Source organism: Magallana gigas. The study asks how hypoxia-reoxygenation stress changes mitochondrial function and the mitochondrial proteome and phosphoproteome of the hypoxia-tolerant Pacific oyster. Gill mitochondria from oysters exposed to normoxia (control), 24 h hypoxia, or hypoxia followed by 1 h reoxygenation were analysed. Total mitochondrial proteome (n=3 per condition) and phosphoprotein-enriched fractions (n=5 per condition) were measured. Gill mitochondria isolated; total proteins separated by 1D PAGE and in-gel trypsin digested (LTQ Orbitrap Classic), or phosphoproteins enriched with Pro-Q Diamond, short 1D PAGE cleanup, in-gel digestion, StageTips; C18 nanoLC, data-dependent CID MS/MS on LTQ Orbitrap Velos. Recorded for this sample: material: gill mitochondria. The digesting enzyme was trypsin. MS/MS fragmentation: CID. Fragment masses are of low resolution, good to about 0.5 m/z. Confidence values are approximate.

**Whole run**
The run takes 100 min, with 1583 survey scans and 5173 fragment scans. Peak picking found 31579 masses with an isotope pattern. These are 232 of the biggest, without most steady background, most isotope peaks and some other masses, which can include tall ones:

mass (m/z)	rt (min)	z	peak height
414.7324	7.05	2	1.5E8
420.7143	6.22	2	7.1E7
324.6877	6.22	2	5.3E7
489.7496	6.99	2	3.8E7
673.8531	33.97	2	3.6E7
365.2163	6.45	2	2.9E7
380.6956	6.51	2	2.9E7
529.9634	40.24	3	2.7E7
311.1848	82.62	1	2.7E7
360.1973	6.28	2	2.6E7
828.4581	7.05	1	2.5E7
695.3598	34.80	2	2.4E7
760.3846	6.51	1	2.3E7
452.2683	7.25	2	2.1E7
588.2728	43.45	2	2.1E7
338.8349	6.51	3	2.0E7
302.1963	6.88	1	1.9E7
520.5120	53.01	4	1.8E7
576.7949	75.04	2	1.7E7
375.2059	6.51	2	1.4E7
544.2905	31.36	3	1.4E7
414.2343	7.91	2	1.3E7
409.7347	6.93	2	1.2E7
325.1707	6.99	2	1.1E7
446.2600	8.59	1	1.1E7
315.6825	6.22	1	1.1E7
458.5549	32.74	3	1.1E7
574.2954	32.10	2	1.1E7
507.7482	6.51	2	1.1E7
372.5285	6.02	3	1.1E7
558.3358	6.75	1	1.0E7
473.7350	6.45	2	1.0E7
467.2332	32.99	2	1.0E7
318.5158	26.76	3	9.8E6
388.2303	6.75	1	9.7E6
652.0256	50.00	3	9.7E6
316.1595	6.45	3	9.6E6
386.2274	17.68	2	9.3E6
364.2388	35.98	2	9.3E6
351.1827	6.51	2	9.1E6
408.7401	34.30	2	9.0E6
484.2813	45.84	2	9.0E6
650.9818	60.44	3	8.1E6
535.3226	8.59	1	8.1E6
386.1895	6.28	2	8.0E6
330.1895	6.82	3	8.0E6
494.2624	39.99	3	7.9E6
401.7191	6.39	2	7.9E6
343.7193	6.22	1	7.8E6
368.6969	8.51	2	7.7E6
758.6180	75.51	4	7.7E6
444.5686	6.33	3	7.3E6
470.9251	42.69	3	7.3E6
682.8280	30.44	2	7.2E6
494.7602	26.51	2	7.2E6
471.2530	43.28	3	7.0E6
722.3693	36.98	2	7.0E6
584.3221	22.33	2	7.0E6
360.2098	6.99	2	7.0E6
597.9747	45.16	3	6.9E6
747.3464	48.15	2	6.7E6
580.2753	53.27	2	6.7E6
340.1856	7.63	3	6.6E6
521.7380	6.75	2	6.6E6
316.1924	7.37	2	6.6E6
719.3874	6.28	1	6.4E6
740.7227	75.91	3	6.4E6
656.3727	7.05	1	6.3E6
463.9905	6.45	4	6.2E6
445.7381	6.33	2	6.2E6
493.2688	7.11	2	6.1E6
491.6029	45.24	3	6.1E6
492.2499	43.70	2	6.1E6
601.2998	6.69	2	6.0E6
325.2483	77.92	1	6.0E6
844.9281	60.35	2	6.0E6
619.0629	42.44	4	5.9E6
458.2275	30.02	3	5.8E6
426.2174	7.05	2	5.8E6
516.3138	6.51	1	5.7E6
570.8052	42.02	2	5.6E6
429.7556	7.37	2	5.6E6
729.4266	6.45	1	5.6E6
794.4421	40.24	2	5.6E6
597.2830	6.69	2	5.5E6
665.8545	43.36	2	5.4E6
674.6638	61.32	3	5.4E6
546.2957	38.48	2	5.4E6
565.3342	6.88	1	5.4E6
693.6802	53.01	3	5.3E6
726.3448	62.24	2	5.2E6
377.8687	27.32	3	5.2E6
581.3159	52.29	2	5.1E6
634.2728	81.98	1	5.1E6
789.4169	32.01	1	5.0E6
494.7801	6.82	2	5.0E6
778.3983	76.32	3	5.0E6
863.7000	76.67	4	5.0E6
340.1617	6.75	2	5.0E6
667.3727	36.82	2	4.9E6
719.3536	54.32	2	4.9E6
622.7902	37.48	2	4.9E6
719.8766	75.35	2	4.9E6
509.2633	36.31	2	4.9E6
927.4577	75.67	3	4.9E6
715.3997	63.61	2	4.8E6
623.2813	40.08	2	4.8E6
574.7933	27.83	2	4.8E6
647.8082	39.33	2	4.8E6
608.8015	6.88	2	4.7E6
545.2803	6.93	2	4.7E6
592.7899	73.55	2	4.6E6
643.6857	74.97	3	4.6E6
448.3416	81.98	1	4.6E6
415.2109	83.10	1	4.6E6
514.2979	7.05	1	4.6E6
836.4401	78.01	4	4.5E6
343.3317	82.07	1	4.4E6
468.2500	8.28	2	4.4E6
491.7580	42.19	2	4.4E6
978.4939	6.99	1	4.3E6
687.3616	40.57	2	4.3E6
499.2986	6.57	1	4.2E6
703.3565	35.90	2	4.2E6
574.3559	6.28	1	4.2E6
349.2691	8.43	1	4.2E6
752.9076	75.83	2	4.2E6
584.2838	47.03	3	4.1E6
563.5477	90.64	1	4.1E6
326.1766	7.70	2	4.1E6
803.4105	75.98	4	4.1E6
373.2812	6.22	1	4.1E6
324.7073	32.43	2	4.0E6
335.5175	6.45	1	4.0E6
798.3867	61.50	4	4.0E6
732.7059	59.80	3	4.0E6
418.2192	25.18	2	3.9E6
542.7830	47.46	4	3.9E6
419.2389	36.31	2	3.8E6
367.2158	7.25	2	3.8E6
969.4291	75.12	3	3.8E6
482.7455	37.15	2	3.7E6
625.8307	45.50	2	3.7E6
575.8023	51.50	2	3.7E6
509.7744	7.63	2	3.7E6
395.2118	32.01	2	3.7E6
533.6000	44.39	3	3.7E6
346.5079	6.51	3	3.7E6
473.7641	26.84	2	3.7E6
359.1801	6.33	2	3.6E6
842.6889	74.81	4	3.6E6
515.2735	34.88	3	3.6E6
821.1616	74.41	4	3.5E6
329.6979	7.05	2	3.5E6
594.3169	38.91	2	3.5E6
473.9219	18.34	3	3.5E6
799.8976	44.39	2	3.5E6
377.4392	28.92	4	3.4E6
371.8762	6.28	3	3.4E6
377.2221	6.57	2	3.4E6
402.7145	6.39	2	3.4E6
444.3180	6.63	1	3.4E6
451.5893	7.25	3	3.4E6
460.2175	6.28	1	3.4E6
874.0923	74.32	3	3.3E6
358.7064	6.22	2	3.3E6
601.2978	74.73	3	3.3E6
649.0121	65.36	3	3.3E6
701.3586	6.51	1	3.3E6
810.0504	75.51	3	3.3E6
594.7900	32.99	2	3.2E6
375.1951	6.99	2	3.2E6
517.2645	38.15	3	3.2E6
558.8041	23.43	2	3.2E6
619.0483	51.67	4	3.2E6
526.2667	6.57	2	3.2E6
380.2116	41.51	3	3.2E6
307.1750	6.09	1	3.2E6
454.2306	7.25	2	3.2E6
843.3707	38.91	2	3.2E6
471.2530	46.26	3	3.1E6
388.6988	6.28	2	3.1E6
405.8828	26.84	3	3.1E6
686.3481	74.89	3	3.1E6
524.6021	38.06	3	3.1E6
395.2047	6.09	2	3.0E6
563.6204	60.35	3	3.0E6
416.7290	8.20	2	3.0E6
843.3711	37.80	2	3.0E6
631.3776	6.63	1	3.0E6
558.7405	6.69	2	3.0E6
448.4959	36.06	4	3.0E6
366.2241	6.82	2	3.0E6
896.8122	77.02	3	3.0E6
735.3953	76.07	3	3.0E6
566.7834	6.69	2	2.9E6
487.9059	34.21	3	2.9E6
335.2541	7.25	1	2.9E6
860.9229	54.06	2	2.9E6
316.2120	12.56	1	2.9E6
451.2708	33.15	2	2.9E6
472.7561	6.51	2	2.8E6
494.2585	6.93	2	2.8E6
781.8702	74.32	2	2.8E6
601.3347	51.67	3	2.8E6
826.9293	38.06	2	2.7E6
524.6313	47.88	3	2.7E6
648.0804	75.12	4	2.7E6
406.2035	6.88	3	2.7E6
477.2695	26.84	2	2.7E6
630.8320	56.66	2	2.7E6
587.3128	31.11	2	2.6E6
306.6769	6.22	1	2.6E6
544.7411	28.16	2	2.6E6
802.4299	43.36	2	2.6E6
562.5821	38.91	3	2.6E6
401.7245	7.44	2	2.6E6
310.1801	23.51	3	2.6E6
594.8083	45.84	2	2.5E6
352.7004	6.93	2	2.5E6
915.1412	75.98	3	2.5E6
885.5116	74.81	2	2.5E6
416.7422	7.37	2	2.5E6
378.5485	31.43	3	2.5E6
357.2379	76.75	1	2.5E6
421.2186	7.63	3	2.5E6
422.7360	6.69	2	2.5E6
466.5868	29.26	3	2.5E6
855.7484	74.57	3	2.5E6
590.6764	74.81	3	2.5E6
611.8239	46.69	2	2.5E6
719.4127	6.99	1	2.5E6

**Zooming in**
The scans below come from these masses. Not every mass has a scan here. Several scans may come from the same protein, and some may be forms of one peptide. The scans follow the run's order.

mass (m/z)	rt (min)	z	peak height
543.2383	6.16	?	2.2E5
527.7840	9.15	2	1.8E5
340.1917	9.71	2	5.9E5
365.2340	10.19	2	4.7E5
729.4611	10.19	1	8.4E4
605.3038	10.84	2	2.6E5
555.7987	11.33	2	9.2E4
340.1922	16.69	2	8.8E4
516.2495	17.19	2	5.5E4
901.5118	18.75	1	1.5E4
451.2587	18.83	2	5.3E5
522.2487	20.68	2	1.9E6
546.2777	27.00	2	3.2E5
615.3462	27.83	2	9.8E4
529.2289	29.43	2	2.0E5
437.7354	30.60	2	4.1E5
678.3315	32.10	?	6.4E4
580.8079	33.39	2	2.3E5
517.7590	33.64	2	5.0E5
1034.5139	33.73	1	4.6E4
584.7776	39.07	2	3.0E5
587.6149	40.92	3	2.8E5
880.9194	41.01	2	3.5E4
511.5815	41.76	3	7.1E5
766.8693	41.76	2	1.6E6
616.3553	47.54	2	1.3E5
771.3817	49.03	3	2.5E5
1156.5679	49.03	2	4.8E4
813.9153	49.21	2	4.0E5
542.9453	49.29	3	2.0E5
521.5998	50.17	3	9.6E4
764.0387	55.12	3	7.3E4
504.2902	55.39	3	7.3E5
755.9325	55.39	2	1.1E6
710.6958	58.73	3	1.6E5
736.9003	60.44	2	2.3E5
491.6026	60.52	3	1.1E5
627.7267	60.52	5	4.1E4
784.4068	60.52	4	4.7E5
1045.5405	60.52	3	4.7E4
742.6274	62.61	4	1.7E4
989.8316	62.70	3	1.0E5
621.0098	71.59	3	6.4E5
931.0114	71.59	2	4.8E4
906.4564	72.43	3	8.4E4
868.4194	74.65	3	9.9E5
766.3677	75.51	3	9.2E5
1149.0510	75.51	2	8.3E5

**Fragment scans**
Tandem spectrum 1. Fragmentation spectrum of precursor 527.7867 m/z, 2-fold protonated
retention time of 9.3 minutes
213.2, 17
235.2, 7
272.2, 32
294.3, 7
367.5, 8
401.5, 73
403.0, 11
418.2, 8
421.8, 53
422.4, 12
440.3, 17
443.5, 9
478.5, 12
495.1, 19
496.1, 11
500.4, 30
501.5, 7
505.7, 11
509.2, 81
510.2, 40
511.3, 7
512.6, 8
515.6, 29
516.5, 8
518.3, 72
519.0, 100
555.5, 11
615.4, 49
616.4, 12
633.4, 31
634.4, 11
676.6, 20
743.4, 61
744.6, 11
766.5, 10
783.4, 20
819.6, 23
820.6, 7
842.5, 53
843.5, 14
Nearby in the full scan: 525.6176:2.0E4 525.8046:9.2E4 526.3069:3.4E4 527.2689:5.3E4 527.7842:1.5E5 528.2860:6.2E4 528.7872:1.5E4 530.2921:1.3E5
Ranking:
#1 VLVQDGGNPR, probability 0.99
Protein: Cadherin domain-containing protein (A0A8W8LTJ8, Magallana gigas)
Labelled peaks: 519.0 [precursor-18^2]; 743.4 [y(7)]; 842.5 [y(8)]; 421.8 [y(8)^2]; 615.4 [y(6)]; 272.2 [y(2)]; 500.4 [y(5)]; 783.4 [b(8)]; 213.2 [b(2)]; 440.3 [b(4)]; 843.5 [y(8) isotope]; 616.4 [y(6) isotope]; 422.4 [b(4)-18]; 478.5 [y(9)^2]; 744.6 [y(7) isotope]; 555.5 [b(5)]; 766.5 [b(8)-17]; 443.5 [y(4)]; 294.3 [b(3)-18]; 501.5 [y(5) isotope]

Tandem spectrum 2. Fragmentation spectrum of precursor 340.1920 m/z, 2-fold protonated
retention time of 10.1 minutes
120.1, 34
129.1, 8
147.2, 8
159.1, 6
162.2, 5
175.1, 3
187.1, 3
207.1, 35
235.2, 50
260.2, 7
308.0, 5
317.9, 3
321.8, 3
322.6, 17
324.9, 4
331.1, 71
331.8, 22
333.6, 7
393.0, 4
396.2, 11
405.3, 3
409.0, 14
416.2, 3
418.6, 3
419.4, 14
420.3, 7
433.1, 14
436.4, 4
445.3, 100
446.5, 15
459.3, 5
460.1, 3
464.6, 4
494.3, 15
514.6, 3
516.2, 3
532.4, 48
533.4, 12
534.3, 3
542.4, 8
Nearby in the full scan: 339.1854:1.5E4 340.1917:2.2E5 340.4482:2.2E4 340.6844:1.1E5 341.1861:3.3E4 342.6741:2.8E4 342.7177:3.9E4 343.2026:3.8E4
Ranking:
#1 FLASGGK, probability 0.30
Protein: U3 small nucleolar RNA-interacting protein 2 (A0A8W8LSB2, Magallana gigas), if the peptide is right
Labelled peaks: 331.1 [precursor-18^2]; 532.4 [y(6)]; 419.4 [y(5) or b(4)]; 147.2 [y(1)]

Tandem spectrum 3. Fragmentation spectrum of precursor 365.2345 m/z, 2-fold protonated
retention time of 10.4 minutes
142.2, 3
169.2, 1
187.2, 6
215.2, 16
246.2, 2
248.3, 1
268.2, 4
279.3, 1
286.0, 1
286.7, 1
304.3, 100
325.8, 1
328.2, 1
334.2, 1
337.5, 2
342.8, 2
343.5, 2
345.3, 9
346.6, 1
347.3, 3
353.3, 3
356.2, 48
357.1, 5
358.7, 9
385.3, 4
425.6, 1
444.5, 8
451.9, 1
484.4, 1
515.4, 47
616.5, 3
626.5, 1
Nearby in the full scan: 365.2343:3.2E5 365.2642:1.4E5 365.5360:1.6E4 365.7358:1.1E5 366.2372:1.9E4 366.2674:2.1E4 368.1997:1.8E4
Ranking:
#1 LTAVVAR, probability 0.90
Protein: a variant or close relative of Cadherin domain-containing protein (A0A8W8I323, Magallana gigas)
Labelled peaks: 356.2 [precursor-18^2]; 515.4 [y(5)]; 215.2 [b(2)]; 345.3 [y(3)]; 444.5 [y(4)]; 187.2 [a(2)]; 385.3 [b(4)]; 268.2 [b(3)-18]; 616.5 [y(6)]; 246.2 [y(2)]; 484.4 [b(5)]

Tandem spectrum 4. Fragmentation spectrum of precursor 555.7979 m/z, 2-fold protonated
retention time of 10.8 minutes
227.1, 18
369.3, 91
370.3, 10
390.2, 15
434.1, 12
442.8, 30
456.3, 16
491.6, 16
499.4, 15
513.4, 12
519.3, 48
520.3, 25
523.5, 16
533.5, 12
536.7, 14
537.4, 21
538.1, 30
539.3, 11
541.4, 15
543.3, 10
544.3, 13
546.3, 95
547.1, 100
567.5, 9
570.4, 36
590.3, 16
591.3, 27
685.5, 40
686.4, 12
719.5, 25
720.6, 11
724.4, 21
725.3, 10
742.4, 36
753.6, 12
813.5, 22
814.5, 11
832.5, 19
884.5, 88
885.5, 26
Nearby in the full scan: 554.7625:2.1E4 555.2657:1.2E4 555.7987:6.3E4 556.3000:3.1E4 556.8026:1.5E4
Ranking:
#1 ILAQDGGSPPR, probability 0.99
Protein: Cadherin domain-containing protein (A0A8W8I323, Magallana gigas)
Labelled peaks: 547.1 [precursor-18^2]; 369.3 [y(3)]; 884.5 [y(9)]; 685.5 [y(7)]; 742.4 [b(8)]; 570.4 [y(6)]; 442.8 [y(9)^2]; 885.5 [y(9) isotope]; 813.5 [y(8)]; 724.4 [b(8)-18]; 456.3 [y(4)]; 499.4 [y(10)^2]; 541.4 [b(5)]; 686.4 [y(7) isotope]; 513.4 [y(5)]; 814.5 [y(8) isotope]; 725.3 [b(8)-18 isotope]; 370.3 [y(3) isotope]

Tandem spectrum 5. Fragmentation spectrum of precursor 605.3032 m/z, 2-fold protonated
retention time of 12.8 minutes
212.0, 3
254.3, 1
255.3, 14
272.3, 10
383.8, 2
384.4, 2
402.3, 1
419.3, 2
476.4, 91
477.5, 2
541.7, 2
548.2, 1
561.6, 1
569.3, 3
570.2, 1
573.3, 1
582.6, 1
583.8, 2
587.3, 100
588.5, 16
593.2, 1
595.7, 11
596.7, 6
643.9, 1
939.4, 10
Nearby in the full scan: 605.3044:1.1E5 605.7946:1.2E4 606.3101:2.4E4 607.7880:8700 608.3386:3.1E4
Ranking: unassigned

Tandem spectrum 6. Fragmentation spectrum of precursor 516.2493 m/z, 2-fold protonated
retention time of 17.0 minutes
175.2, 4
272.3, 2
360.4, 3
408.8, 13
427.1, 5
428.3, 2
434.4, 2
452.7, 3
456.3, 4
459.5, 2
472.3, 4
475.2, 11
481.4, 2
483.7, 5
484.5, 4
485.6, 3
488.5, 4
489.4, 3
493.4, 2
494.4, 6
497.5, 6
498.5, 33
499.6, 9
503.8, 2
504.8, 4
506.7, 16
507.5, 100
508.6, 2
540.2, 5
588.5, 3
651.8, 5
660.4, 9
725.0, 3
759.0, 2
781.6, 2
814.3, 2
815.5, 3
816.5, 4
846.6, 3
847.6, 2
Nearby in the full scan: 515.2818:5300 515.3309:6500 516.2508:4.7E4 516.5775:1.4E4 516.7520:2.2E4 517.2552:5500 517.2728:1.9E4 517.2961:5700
Ranking:
#1 QSPMLDNAR, probability 0.99
Protein: Cadherin domain-containing protein (A0A8W8I323, Magallana gigas)
Labelled peaks: 507.5 [precursor-18^2]; 408.8 [y(7)^2]; 475.2 [y(4)]; 816.5 [y(7)]; 175.2 [y(1)]; 588.5 [y(5)]

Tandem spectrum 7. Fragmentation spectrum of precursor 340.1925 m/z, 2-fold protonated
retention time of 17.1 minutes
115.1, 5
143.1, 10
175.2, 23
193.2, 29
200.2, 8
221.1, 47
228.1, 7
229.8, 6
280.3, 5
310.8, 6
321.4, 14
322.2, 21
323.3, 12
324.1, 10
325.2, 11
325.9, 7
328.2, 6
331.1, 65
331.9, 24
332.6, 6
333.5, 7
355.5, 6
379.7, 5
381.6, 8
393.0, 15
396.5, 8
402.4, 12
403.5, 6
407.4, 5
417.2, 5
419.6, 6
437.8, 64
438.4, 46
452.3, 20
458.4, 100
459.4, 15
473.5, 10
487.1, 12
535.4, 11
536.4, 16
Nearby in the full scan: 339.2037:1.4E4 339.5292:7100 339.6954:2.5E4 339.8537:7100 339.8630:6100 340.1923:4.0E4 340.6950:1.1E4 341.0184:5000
Ranking: no peptide assigned

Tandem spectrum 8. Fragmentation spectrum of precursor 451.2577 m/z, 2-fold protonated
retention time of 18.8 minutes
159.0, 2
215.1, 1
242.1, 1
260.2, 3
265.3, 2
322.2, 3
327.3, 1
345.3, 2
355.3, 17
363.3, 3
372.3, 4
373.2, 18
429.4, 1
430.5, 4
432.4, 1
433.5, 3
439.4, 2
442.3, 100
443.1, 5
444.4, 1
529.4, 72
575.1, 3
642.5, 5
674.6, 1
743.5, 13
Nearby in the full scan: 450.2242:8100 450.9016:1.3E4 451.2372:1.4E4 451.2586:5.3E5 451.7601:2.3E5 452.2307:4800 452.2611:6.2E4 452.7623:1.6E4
Ranking:
#1 SATIPASVR, probability 0.99
Protein: Cadherin domain-containing protein (A0A8W8I323, Magallana gigas)
Labelled peaks: 442.3 [precursor-18^2]; 529.4 [y(5)]; 373.2 [b(4)]; 355.3 [b(4)-18]; 743.5 [y(7)]; 642.5 [y(6)]; 372.3 [y(7)^2]; 363.3 [y(7)-18^2]; 260.2 [b(3)]; 265.3 [y(5)^2]; 159.0 [b(2)]

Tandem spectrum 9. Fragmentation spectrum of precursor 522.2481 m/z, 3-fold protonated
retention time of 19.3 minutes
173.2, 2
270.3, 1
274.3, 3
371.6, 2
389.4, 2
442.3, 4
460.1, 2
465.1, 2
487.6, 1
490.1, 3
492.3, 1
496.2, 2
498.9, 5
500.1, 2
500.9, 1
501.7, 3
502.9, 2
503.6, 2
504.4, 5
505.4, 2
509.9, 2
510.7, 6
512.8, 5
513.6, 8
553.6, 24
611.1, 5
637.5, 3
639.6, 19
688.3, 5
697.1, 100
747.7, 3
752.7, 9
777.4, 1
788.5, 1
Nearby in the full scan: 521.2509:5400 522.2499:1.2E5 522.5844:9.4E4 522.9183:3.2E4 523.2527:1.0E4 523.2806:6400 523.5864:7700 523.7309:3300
Ranking:
#1 ATDGDTRAPYNEVR, probability 0.99
Protein: Cadherin domain-containing protein (A0A8W8I323, Magallana gigas)
Labelled peaks: 697.1 [y(12)^2]; 553.6 [y(9)^2]; 639.6 [y(11)^2]; 611.1 [y(10)^2]; 498.9 [y(13)^3]; 442.3 [b(5)-18]; 747.7 [y(13)^2]; 274.3 [y(2)]; 389.4 [y(6)^2]; 465.1 [y(12)^3]; 173.2 [b(2)]

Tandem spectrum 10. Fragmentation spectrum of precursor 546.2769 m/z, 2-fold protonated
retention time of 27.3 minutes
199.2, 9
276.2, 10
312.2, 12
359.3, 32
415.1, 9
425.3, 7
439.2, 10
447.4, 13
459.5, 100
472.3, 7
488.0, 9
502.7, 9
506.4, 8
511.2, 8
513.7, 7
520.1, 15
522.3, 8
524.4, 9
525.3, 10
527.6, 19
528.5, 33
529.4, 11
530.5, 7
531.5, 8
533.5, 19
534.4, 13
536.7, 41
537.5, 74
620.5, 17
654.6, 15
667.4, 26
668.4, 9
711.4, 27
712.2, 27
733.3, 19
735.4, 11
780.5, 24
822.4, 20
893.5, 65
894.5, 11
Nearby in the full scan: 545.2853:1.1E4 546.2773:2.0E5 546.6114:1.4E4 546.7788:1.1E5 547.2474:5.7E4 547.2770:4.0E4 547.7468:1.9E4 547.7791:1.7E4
Ranking:
#1 VVASDGGFPSR, probability 0.99
Protein: Cadherin domain-containing protein (A0A8W8LTJ8, Magallana gigas)
Labelled peaks: 537.5 [precursor-18^2]; 893.5 [y(9)]; 359.3 [y(3)]; 822.4 [y(8)]; 733.3 [b(8)]; 620.5 [y(6)]; 447.4 [y(9)^2]; 894.5 [y(9) isotope]; 735.4 [y(7)]; 199.2 [b(2)]; 506.4 [y(4)]; 472.3 [b(5)]

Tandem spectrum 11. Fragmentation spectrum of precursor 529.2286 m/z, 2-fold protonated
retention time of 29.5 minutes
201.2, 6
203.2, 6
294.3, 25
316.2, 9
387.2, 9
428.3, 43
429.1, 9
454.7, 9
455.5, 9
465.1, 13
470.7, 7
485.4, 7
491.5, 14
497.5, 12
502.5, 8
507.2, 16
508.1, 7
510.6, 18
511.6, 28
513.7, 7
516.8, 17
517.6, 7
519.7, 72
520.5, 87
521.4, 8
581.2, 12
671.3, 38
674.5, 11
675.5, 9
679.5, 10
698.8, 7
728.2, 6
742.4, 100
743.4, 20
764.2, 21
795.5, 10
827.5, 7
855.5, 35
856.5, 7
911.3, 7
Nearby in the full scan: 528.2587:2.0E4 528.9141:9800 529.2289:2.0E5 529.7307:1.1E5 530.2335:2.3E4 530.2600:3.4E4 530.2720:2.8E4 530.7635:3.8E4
Ranking:
#1 SDIAM[+15.9949]DDFK, probability 0.99
Protein: Deleted in malignant brain tumors 1 protein (A0A8W8NNA0, Magallana gigas)
Labelled peaks: 742.4 [y(6)]; 520.5 [precursor-18^2]; 428.3 [y(7)^2]; 671.3 [y(5)]; 855.5 [y(7)]; 294.3 [y(2)]; 764.2 [b(7)]; 743.4 [y(6) isotope]; 507.2 [y(4)-17]; 316.2 [b(3)]; 387.2 [b(4)]; 911.3 [b(8)]; 856.5 [y(7) isotope]; 508.1 [y(4)-17 isotope]; 203.2 [b(2)]

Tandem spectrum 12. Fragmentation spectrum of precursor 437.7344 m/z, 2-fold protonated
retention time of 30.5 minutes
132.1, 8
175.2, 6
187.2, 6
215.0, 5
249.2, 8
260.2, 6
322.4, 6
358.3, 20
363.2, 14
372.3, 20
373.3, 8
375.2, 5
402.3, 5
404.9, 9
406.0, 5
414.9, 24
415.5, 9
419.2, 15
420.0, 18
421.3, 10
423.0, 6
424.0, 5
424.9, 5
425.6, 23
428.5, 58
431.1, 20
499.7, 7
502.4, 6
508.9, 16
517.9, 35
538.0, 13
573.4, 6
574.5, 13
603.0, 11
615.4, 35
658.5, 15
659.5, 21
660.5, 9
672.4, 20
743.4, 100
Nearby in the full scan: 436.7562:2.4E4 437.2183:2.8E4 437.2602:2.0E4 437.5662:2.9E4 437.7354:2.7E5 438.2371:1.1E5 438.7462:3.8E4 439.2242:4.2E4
Ranking:
#1 SERELGAL, probability 0.99
Protein: G-protein coupled receptors family 3 profile domain-containing protein (A0A8W8K3N8, Magallana gigas)
Labelled peaks: 743.4 [b(7)]; 428.5 [precursor-18^2]; 615.4 [b(5)]; 372.3 [b(7)^2]; 672.4 [b(6)]; 658.5 [y(6)]; 132.1 [y(1)]; 260.2 [y(3)]

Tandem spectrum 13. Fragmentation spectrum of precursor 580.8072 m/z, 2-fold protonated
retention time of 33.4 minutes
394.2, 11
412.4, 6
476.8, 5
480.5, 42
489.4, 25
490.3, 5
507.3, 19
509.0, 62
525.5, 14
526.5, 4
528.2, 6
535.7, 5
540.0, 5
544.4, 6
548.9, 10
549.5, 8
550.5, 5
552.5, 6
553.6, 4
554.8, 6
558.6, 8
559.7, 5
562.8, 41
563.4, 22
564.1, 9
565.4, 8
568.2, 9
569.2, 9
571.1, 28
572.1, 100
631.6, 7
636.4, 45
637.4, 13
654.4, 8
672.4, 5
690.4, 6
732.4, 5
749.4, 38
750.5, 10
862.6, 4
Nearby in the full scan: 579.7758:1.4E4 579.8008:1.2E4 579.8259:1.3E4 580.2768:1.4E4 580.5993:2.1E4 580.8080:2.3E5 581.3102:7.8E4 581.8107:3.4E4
Ranking:
#1 GSGPILM[+15.9949]SNLR, probability 0.99
Protein: Deleted in malignant brain tumors 1 protein (A0A8W8NNA0, Magallana gigas)
Labelled peaks: 572.1 [precursor-18^2]; 509.0 [y(9)^2]; 636.4 [y(5)]; 480.5 [y(8)^2]; 749.4 [y(6)]; 489.4 [y(4)]; 507.3 [b(6)-18]; 525.5 [b(6)]; 637.4 [y(5) isotope]; 394.2 [b(5)-18]; 750.5 [y(6) isotope]; 654.4 [b(7)-18]; 552.5 [y(10)^2]; 412.4 [b(5)]; 672.4 [b(7)]; 490.3 [y(4) isotope]; 732.4 [y(6)-17]; 526.5 [b(6) isotope]; 862.6 [y(7)]

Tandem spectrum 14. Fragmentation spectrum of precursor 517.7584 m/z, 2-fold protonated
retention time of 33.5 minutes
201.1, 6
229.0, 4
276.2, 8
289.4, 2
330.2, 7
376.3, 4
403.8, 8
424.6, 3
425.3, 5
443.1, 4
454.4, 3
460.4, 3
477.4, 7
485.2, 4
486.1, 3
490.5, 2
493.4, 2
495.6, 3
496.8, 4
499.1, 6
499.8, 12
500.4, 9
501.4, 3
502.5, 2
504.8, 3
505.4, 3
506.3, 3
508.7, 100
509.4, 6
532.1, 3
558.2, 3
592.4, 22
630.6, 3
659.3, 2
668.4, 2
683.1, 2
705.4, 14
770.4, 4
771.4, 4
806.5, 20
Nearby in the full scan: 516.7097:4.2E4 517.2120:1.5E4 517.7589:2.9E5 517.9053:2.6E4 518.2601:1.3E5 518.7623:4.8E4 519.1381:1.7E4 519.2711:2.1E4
Ranking:
#1 DLTLDTSNR, probability 0.99
Protein: Cadherin domain-containing protein (A0A8W8I323, Magallana gigas)
Labelled peaks: 508.7 [precursor-18^2]; 592.4 [y(5)]; 806.5 [y(7)]; 705.4 [y(6)]; 403.8 [y(7)^2]; 477.4 [y(4)]; 330.2 [b(3)]; 201.1 [a(2)]; 425.3 [b(4)-18]; 376.3 [y(3)]

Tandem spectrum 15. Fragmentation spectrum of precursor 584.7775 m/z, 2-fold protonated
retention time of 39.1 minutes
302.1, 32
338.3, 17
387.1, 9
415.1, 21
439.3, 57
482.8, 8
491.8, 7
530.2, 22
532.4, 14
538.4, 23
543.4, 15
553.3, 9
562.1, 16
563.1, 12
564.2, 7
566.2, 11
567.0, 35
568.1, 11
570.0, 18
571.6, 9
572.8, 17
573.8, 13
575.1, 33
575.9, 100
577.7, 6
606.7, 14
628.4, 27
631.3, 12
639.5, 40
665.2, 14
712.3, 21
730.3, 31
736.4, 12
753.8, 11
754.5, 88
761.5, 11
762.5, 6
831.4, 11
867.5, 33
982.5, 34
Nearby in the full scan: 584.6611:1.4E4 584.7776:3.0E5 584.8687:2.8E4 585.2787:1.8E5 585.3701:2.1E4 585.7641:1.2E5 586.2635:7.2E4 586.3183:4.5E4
Ranking:
#1 DADLDTVTYR, probability 0.99
Protein: Cadherin domain-containing protein (A0A8W8LTJ8, Magallana gigas)
Labelled peaks: 575.9 [precursor-18^2]; 754.5 [y(6)]; 439.3 [y(3)]; 639.5 [y(5)]; 982.5 [y(8)]; 867.5 [y(7)]; 302.1 [b(3)]; 730.3 [b(7)]; 538.4 [y(4)]; 530.2 [b(5)]; 712.3 [b(7)-18]; 415.1 [b(4)]; 338.3 [y(2)]; 631.3 [b(6)]; 736.4 [y(6)-18]; 831.4 [b(8)]; 387.1 [a(4)]; 482.8 [y(8)-18^2]; 491.8 [y(8)^2]

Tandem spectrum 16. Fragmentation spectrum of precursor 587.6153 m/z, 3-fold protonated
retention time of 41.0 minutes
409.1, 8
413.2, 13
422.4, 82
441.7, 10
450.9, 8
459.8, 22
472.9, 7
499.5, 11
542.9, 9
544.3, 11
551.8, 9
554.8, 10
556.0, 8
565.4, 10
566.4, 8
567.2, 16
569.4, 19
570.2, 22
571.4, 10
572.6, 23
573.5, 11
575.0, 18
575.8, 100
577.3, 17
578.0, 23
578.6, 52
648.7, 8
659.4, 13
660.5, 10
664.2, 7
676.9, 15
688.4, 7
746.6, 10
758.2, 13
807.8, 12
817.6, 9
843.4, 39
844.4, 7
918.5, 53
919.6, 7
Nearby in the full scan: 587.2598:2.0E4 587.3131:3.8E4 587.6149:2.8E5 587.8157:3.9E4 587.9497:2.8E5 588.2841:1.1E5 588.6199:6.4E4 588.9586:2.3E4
Ranking:
#1 KDLTTEETPSSYSFR, probability 0.99
Protein: Cadherin domain-containing protein (A0A8W8I323, Magallana gigas)
Labelled peaks: 422.4 [y(7)^2]; 918.5 [b(8)]; 843.4 [y(7)]; 459.8 [b(8)^2]; 676.9 [b(12)^2]; 659.4 [y(5)]; 499.5 [b(9)-18^2]; 817.6 [b(7)]; 542.9 [b(10)-18^2]; 551.8 [b(10)^2]; 450.9 [b(8)-18^2]; 472.9 [y(8)^2]; 919.6 [b(8) isotope]; 844.4 [y(7) isotope]; 688.4 [b(6)]

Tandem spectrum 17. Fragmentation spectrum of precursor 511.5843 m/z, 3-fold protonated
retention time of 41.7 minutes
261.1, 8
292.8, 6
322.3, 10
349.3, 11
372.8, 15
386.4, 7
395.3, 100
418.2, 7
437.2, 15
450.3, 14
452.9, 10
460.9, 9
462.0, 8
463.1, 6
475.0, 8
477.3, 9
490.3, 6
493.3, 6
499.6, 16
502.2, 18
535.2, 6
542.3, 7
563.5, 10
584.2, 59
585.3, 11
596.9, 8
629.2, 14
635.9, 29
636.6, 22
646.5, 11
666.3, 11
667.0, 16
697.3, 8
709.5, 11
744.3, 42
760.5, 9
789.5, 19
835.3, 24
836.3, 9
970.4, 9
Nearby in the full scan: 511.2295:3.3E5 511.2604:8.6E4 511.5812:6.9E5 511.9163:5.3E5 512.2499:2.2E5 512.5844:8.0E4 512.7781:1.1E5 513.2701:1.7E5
Ranking:
#1 VQASDQDPELQFR, probability 0.99
Protein: a variant or close relative of Cadherin domain-containing protein (A0A8W8I323, Magallana gigas)
Labelled peaks: 395.3 [y(6)^2]; 744.3 [b(7)]; 789.5 [y(6)]; 372.8 [b(7)^2]; 450.3 [y(3)]; 629.2 [b(6)]; 452.9 [y(7)^2]; 322.3 [y(2)]; 563.5 [y(4)]; 970.4 [b(9)]; 542.3 [b(10)^2]

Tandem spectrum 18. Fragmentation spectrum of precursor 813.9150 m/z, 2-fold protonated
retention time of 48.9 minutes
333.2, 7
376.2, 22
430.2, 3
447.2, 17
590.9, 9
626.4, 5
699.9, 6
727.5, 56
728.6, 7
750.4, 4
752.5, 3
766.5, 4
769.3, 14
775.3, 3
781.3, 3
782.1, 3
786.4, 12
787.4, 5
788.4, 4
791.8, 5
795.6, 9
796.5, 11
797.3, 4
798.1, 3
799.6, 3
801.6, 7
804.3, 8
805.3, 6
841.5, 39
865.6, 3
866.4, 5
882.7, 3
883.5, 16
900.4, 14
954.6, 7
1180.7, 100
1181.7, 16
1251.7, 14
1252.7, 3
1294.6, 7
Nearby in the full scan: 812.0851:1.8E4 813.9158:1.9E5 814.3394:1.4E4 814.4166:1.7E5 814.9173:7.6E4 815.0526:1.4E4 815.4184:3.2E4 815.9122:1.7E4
Ranking:
#1 NNFAPEINPPTVSAR, probability 0.99
Protein: a variant or close relative of Cadherin domain-containing protein (A0A8W8I323, Magallana gigas)
Labelled peaks: 1180.7 [y(11)]; 727.5 [y(7)]; 841.5 [y(8)]; 376.2 [b(3)]; 447.2 [b(4)]; 1181.7 [y(11) isotope]; 883.5 [b(8)-17]; 769.3 [b(7)-17]; 900.4 [b(8)]; 1251.7 [y(12)]; 786.4 [b(7)]; 590.9 [y(11)^2]; 728.6 [y(7) isotope]; 333.2 [y(3)]; 1294.6 [b(12)]; 954.6 [y(9)]; 699.9 [y(13)^2]; 787.4 [b(7) isotope]; 626.4 [y(12)^2]; 430.2 [b(4)-17]; 1252.7 [y(12) isotope]

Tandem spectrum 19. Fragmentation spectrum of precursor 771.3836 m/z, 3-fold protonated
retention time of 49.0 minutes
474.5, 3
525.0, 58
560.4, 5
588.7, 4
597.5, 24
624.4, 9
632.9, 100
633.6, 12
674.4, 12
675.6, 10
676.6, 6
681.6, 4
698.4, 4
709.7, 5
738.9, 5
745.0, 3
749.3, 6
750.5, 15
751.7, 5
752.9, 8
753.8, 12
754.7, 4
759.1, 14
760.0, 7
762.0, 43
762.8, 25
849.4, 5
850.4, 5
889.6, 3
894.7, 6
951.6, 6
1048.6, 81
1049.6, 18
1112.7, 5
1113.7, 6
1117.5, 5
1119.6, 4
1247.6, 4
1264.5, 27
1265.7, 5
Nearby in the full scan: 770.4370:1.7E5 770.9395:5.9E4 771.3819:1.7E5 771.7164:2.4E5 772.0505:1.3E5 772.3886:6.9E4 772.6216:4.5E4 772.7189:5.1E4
Ranking:
#1 TPYGAAINYNQAPGPVYTTSAR, probability 0.90
Protein: Cadherin domain-containing protein (A0A8W8I323, Magallana gigas)
Labelled peaks: 632.9 [b(12)^2]; 1048.6 [y(10)]; 525.0 [y(10)^2]; 1264.5 [b(12)]; 762.8 [y(14)^2]; 597.5 [b(11)^2]; 1049.6 [y(10) isotope]; 674.4 [b(7)]; 624.4 [y(12)^2]; 894.7 [y(8)]; 560.4 [y(11)^2]; 1265.7 [b(12) isotope]; 698.4 [y(6)]; 1119.6 [y(11)]; 889.6 [b(17)^2]

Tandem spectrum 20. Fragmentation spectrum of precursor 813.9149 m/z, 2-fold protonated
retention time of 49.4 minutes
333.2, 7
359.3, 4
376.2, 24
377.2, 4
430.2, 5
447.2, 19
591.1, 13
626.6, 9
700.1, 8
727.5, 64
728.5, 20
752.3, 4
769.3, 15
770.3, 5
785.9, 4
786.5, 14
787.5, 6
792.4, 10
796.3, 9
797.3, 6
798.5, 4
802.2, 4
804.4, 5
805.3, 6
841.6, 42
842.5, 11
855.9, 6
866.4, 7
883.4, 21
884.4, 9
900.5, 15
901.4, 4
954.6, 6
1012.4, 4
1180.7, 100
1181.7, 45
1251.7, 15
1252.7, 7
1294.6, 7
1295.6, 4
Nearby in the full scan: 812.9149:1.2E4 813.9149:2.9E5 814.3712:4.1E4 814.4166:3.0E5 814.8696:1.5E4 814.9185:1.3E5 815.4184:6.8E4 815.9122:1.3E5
Same precursor as scan 18. Shared peaks include that scan's y(7), y(8), y(9), y(11), y(11)^2, y(12), y(12)^2 and y(13)^2.
Ranking:
#1 NNFAPEINPPTVSAR, probability 0.99
Protein: a variant or close relative of Cadherin domain-containing protein (A0A8W8I323, Magallana gigas)
Labelled peaks: 1180.7 [y(11)]; 727.5 [y(7)]; 1181.7 [y(11) isotope]; 841.6 [y(8)]; 376.2 [b(3)]; 883.4 [b(8)-17]; 728.5 [y(7) isotope]; 447.2 [b(4)]; 1251.7 [y(12)]; 900.5 [b(8)]; 786.5 [b(7)]; 591.1 [y(11)^2]; 842.5 [y(8) isotope]; 626.6 [y(12)^2]; 884.4 [b(8)-17 isotope]; 700.1 [y(13)^2]; 333.2 [y(3)]; 1252.7 [y(12) isotope]; 1294.6 [b(12)]; 787.5 [b(7) isotope]; 954.6 [y(9)]; 430.2 [b(4)-17]; 901.4 [b(8) isotope]; 359.3 [b(3)-17]; 1295.6 [b(12) isotope]; 377.2 [b(3) isotope]

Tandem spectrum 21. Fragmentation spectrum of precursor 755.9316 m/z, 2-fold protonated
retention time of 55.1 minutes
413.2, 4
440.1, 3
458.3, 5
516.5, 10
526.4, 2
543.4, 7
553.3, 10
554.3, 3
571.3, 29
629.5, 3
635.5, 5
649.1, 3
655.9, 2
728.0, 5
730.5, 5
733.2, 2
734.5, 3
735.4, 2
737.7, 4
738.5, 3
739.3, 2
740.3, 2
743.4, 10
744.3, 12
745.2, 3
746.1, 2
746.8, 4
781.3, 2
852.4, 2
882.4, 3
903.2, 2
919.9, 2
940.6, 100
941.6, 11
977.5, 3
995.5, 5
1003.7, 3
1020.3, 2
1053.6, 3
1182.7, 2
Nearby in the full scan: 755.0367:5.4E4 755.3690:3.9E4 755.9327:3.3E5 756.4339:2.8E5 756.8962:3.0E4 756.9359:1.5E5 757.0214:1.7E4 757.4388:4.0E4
Ranking:
#1 LSQEIPLTINVQR, probability 0.99
Protein: Cadherin domain-containing protein (A0A8W8I323, Magallana gigas)
Labelled peaks: 940.6 [y(8)]; 571.3 [b(5)]; 941.6 [y(8) isotope]; 553.3 [b(5)-18]; 516.5 [y(4)]; 543.4 [a(5)]; 730.5 [y(6)]; 458.3 [b(4)]; 995.5 [b(9)]; 440.1 [b(4)-18]; 1053.6 [y(9)]; 629.5 [y(5)]; 977.5 [b(9)-18]; 882.4 [b(8)]; 781.3 [b(7)]; 1182.7 [y(10)]

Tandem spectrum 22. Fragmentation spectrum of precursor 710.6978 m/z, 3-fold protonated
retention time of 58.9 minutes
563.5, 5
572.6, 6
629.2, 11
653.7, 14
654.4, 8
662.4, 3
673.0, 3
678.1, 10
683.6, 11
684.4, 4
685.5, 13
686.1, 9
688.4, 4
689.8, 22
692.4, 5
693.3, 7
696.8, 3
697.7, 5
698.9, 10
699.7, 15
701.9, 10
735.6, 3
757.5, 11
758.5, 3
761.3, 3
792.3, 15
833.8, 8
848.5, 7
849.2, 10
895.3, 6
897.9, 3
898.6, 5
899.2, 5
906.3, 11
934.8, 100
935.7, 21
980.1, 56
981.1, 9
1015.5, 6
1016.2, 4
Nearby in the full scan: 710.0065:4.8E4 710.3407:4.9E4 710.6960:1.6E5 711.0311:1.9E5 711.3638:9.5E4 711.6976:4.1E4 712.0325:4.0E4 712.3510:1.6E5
Ranking:
#1 DM[+15.9949]GDLNVIIEEKPGSEIVR, probability 0.99
Protein: Deleted in malignant brain tumors 1 protein (A0A8W8NNA0, Magallana gigas)
Labelled peaks: 934.8 [y(17)^2]; 792.3 [y(14)^2]; 685.5 [y(12)^2]; 757.5 [y(7)]; 629.2 [y(11)^2]; 906.3 [y(16)^2]; 848.5 [y(15)^2]; 572.6 [y(10)^2]; 761.3 [b(7)]; 758.5 [y(7) isotope]; 662.4 [b(6)]

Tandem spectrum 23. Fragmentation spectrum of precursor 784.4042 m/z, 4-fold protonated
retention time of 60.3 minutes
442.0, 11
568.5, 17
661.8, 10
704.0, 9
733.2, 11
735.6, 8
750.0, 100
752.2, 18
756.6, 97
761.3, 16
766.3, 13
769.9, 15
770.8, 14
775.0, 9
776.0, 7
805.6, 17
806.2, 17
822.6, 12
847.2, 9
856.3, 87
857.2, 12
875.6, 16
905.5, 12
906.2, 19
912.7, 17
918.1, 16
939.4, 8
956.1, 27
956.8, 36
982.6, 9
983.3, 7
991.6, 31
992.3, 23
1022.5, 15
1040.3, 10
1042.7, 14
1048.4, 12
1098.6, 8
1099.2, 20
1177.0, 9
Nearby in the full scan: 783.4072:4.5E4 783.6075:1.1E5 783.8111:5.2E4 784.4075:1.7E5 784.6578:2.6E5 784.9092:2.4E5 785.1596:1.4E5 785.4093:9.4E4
Ranking:
#1 IPESQDLGVTIATVTATDRDTQSPHNVIR, probability 0.90
Protein: a variant or close relative of Cadherin domain-containing protein (A0A8W8I323, Magallana gigas)
Labelled peaks: 856.3 [y(15)^2]; 991.6 [y(18)^2]; 956.1 [y(17)^2]; 805.6 [y(14)^2]; 1022.5 [b(10)-18]; 769.9 [y(13)^2]; 1042.7 [b(20)^2]; 1048.4 [y(19)^2]; 905.5 [y(16)^2]; 822.6 [y(7) or y(23)^3]; 1177.0 [y(22)^2]; 704.0 [b(14)-18^2]; 1098.6 [y(20)^2]; 939.4 [b(9)]; 735.6 [y(6)]

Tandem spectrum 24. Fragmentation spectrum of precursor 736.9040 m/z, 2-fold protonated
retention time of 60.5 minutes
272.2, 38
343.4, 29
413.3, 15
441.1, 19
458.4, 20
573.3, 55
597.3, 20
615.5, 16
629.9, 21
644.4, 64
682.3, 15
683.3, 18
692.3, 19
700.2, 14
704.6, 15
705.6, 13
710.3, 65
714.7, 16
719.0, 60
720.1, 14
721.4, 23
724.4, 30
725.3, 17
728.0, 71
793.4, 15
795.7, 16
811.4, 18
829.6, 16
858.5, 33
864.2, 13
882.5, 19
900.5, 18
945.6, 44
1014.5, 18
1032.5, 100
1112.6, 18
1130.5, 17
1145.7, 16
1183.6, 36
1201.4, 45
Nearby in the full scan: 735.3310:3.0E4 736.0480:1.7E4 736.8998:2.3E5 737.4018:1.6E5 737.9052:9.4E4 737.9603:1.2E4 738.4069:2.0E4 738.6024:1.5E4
Ranking:
#1 ITLISSLTADDAPR, probability 0.99
Protein: a variant or close relative of Cadherin domain-containing protein (A0A8W8I323, Magallana gigas)
Labelled peaks: 1032.5 [y(10)]; 728.0 [precursor-18^2]; 644.4 [y(6)]; 573.3 [y(5)]; 945.6 [y(9)]; 272.2 [y(2)]; 858.5 [y(8)]; 343.4 [y(3)]; 629.9 [y(12)^2]; 597.3 [b(6)-18]; 458.4 [y(4)]; 441.1 [b(4) or y(4)-17]; 882.5 [b(9)-18]; 1014.5 [y(10)-18]; 1112.6 [b(11)-18]; 900.5 [b(9)]; 1130.5 [b(11)]; 1145.7 [y(11)]; 829.6 [b(8)]; 615.5 [b(6)]; 413.3 [a(4)]

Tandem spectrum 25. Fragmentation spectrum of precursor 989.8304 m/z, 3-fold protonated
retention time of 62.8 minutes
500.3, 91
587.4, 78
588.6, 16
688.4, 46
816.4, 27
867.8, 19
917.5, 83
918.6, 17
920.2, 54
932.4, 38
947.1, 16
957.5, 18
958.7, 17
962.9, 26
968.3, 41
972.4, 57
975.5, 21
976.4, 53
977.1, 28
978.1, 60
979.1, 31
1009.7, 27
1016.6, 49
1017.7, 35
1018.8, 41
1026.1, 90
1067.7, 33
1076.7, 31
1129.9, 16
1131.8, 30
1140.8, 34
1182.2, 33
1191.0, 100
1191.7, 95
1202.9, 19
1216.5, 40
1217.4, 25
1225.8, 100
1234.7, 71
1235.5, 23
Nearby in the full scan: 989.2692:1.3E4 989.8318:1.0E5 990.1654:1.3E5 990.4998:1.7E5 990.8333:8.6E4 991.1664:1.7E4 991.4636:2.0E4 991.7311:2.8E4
Ranking:
#1 FQVSTQQVSGSANQYQAIITQTSPLDR, probability 0.90
Protein: Cadherin domain-containing protein (A0A8W8I323, Magallana gigas)
Labelled peaks: 1225.8 [b(23)-18^2]; 1191.0 [b(22)^2]; 500.3 [y(4)]; 917.5 [y(8)]; 587.4 [y(5)]; 1234.7 [b(23)^2]; 688.4 [y(6)]; 1140.8 [b(21)^2]; 1067.7 [b(20)-18^2]; 1182.2 [b(22)-18^2]; 1076.7 [b(20)^2]; 816.4 [y(7)]; 588.6 [y(5) isotope]

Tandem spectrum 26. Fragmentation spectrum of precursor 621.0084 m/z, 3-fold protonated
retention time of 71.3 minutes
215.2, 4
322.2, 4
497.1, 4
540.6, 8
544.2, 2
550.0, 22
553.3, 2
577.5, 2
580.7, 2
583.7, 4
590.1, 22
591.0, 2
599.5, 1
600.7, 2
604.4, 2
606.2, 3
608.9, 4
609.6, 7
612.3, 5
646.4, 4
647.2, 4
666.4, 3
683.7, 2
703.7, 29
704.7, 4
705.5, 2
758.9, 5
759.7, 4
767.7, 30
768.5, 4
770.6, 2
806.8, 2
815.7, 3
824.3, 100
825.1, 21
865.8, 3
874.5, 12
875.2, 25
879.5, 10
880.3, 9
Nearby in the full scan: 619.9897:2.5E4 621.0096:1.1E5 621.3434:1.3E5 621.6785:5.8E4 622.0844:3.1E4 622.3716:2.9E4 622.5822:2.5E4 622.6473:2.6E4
Ranking:
#1 ITLQNIVSGIQDKEFR, probability 0.99
Protein: Cadherin domain-containing protein (A0A8W8I323, Magallana gigas)
Labelled peaks: 824.3 [y(14)^2]; 767.7 [y(13)^2]; 703.7 [y(12)^2]; 550.0 [y(14)^3]; 590.1 [y(10)^2]; 874.5 [y(15)^2]; 540.6 [y(9)^2]; 322.2 [y(2)]; 497.1 [y(8)^2]; 215.2 [b(2)]; 646.4 [y(11)^2]; 666.4 [b(6)-17]; 553.3 [b(5)-17]; 770.6 [b(14)^2]

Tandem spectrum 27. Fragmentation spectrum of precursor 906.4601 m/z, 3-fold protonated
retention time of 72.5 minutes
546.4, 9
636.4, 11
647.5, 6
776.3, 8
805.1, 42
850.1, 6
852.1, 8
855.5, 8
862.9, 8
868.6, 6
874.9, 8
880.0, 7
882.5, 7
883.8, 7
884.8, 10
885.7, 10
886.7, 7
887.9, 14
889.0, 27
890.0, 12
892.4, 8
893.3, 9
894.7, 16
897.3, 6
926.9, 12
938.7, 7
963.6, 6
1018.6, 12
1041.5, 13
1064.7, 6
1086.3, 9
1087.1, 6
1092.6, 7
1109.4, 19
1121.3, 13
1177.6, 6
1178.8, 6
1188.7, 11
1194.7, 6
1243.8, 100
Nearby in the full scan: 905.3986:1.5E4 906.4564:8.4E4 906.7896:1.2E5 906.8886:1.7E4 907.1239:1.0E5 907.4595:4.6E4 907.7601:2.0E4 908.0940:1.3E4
Ranking:
#1 NNNPPVFVNLPYTTQIEETSNIGR, probability 0.90
Protein: Cadherin domain-containing protein (A0A8W8LTJ8, Magallana gigas)
Labelled peaks: 1243.8 [b(22)^2]; 805.1 [y(14)^2]; 1109.4 [b(10)]; 1041.5 [y(18)^2]; 1121.3 [b(20)-18^2]; 1018.6 [y(9)]; 636.4 [b(6)]; 546.4 [y(5)]; 776.3 [y(7)]; 1092.6 [b(10)-17]; 882.5 [b(8)]; 647.5 [y(6)]

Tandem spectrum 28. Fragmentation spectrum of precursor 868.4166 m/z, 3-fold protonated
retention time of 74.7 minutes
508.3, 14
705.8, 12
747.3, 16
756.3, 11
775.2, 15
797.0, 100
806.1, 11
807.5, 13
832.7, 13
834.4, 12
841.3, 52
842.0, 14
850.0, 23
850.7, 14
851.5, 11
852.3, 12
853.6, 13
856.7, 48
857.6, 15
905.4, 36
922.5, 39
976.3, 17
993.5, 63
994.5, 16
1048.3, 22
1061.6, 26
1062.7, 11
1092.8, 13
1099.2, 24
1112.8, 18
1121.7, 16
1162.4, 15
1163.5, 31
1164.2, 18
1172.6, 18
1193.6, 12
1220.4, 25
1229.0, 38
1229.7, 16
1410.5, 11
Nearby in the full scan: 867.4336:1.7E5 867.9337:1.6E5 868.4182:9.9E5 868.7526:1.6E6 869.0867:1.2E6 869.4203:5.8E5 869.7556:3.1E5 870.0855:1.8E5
Ranking:
#1 YVVEGN[+0.9840]GNAPNFFTVADNGQTFLK, probability 0.70
#2 YVVEGNGN[+0.9840]APNFFTVADNGQTFLK, probability 0.15
Protein: Cadherin domain-containing protein (A0A8W8I323, Magallana gigas)
Labelled peaks under the best match: 797.0 [b(15)-18^2]; 993.5 [y(9)]; 841.3 [b(16)^2]; 922.5 [y(8)]; 1229.0 [b(23)^2]; 905.4 [b(9)]; 1163.5 [b(22)-18^2]; 1099.2 [b(21)^2]; 850.0 [y(15)^2]; 1172.6 [b(22)^2]; 747.3 [b(14)-18^2]; 994.5 [y(9) isotope]; 1121.7 [y(21)^2]; 508.3 [y(4)]; 832.7 [b(16)-18^2]; 1092.8 [y(10)]; 807.5 [y(7)]; 1193.6 [y(11)]; 834.4 [b(8)]; 705.8 [b(13)^2]; 756.3 [b(14)^2]; 806.1 [b(15)^2]; 1410.5 [b(13)]

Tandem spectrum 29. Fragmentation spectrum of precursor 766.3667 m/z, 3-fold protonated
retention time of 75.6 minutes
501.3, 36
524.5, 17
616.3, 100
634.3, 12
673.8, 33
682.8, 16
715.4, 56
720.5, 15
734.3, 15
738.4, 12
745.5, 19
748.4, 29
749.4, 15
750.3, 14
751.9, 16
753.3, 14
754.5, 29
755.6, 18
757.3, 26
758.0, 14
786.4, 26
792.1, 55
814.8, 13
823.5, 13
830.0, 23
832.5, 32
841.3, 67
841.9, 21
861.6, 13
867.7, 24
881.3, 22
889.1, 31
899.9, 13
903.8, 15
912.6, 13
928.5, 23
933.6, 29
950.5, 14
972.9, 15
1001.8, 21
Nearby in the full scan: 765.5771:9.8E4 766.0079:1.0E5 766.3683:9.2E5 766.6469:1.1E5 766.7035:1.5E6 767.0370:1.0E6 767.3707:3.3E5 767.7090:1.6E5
Ranking:
#1 EYDIIGDDAATSLFAVDPTAGR, probability 0.90
Protein: Cadherin domain-containing protein (A0A8W8I323, Magallana gigas)
Labelled peaks: 616.3 [y(6)]; 841.3 [b(16)^2]; 715.4 [y(7)]; 792.1 [b(15)^2]; 501.3 [y(5)]; 673.8 [b(13)-18^2]; 832.5 [y(17)^2]; 889.1 [y(18)^2]; 933.6 [y(9)]; 786.4 [y(8)]; 682.8 [b(13)^2]; 634.3 [b(5)]

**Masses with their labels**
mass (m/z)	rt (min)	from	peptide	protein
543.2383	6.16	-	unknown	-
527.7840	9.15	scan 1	VLVQDGGNPR	Cadherin domain-containing protein (A0A8W8LTJ8)
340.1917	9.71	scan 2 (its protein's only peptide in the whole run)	FLASGGK (only a guess)	U3 small nucleolar RNA-interacting protein 2 (A0A8W8LSB2), if the peptide is right (rests on one peptide)
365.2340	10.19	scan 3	LTAVVAR	a variant or close relative of Cadherin domain-containing protein (A0A8W8I323)
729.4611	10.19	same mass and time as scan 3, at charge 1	LTAVVAR	a variant or close relative of Cadherin domain-containing protein (A0A8W8I323)
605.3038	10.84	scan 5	unknown	-
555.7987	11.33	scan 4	ILAQDGGSPPR	Cadherin domain-containing protein (A0A8W8I323)
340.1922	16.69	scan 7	unknown	-
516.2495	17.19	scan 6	QSPMLDNAR	Cadherin domain-containing protein (A0A8W8I323)
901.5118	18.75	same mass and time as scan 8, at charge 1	SATIPASVR	Cadherin domain-containing protein (A0A8W8I323)
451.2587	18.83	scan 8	SATIPASVR	Cadherin domain-containing protein (A0A8W8I323)
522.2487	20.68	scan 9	ATDGDTRAPYNEVR	Cadherin domain-containing protein (A0A8W8I323)
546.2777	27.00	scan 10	VVASDGGFPSR	Cadherin domain-containing protein (A0A8W8LTJ8)
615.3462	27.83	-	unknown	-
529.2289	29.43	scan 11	SDIAM[+15.9949]DDFK	Deleted in malignant brain tumors 1 protein (A0A8W8NNA0)
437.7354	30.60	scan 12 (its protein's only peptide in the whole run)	SERELGAL	G-protein coupled receptors family 3 profile domain-containing protein (A0A8W8K3N8) (rests on one peptide)
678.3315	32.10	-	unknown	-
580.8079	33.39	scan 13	GSGPILM[+15.9949]SNLR	Deleted in malignant brain tumors 1 protein (A0A8W8NNA0)
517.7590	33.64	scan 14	DLTLDTSNR	Cadherin domain-containing protein (A0A8W8I323)
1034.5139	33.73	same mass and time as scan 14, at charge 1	DLTLDTSNR	Cadherin domain-containing protein (A0A8W8I323)
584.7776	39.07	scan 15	DADLDTVTYR	Cadherin domain-containing protein (A0A8W8LTJ8)
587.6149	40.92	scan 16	KDLTTEETPSSYSFR	Cadherin domain-containing protein (A0A8W8I323)
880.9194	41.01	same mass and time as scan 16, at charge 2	KDLTTEETPSSYSFR	Cadherin domain-containing protein (A0A8W8I323)
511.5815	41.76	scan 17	VQASDQDPELQFR	a variant or close relative of Cadherin domain-containing protein (A0A8W8I323)
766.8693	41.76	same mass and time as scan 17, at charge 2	VQASDQDPELQFR	a variant or close relative of Cadherin domain-containing protein (A0A8W8I323)
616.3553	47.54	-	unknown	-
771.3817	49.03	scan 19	TPYGAAINYNQAPGPVYTTSAR	Cadherin domain-containing protein (A0A8W8I323)
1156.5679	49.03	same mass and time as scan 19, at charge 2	TPYGAAINYNQAPGPVYTTSAR	Cadherin domain-containing protein (A0A8W8I323)
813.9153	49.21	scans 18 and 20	NNFAPEINPPTVSAR	a variant or close relative of Cadherin domain-containing protein (A0A8W8I323)
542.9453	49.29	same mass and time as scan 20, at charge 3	NNFAPEINPPTVSAR	a variant or close relative of Cadherin domain-containing protein (A0A8W8I323)
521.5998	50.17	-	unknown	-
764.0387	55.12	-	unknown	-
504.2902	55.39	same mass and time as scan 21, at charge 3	LSQEIPLTINVQR	Cadherin domain-containing protein (A0A8W8I323)
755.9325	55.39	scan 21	LSQEIPLTINVQR	Cadherin domain-containing protein (A0A8W8I323)
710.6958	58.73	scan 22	DM[+15.9949]GDLNVIIEEKPGSEIVR	Deleted in malignant brain tumors 1 protein (A0A8W8NNA0)
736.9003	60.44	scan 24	ITLISSLTADDAPR	a variant or close relative of Cadherin domain-containing protein (A0A8W8I323)
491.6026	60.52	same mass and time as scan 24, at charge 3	ITLISSLTADDAPR	a variant or close relative of Cadherin domain-containing protein (A0A8W8I323)
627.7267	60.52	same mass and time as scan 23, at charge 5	IPESQDLGVTIATVTATDRDTQSPHNVIR	a variant or close relative of Cadherin domain-containing protein (A0A8W8I323)
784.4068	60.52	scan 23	IPESQDLGVTIATVTATDRDTQSPHNVIR	a variant or close relative of Cadherin domain-containing protein (A0A8W8I323)
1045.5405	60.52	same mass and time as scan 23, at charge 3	IPESQDLGVTIATVTATDRDTQSPHNVIR	a variant or close relative of Cadherin domain-containing protein (A0A8W8I323)
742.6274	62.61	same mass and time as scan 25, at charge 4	FQVSTQQVSGSANQYQAIITQTSPLDR	Cadherin domain-containing protein (A0A8W8I323)
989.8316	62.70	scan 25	FQVSTQQVSGSANQYQAIITQTSPLDR	Cadherin domain-containing protein (A0A8W8I323)
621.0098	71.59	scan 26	ITLQNIVSGIQDKEFR	Cadherin domain-containing protein (A0A8W8I323)
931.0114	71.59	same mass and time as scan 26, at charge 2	ITLQNIVSGIQDKEFR	Cadherin domain-containing protein (A0A8W8I323)
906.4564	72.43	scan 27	NNNPPVFVNLPYTTQIEETSNIGR	Cadherin domain-containing protein (A0A8W8LTJ8)
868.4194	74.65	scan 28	YVVEGN[+0.9840]GNAPNFFTVADNGQTFLK (site uncertain)	Cadherin domain-containing protein (A0A8W8I323)
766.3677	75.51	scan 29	EYDIIGDDAATSLFAVDPTAGR	Cadherin domain-containing protein (A0A8W8I323)
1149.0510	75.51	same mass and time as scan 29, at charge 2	EYDIIGDDAATSLFAVDPTAGR	Cadherin domain-containing protein (A0A8W8I323)

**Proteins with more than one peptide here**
- Scans 1, 10, 15 and 27: 4 peptides of Cadherin domain-containing protein (A0A8W8LTJ8, Magallana gigas). These scans cover residues 873-896, 1386-1395, 1607-1617 and 3715-3724 of its 4398 residues.
- Scans 3, 4, 6, 8, 9, 14, 16, 17, 18, 19, 20, 21, 23, 24, 25, 26, 28 and 29: 17 peptides of Cadherin domain-containing protein (A0A8W8I323, Magallana gigas) or of its close relatives.
- Scans 11, 13 and 22: 3 peptides of Deleted in malignant brain tumors 1 protein (A0A8W8NNA0, Magallana gigas). These scans cover residues 2186-2196, 2396-2414 and 2451-2459 of its 3535 residues.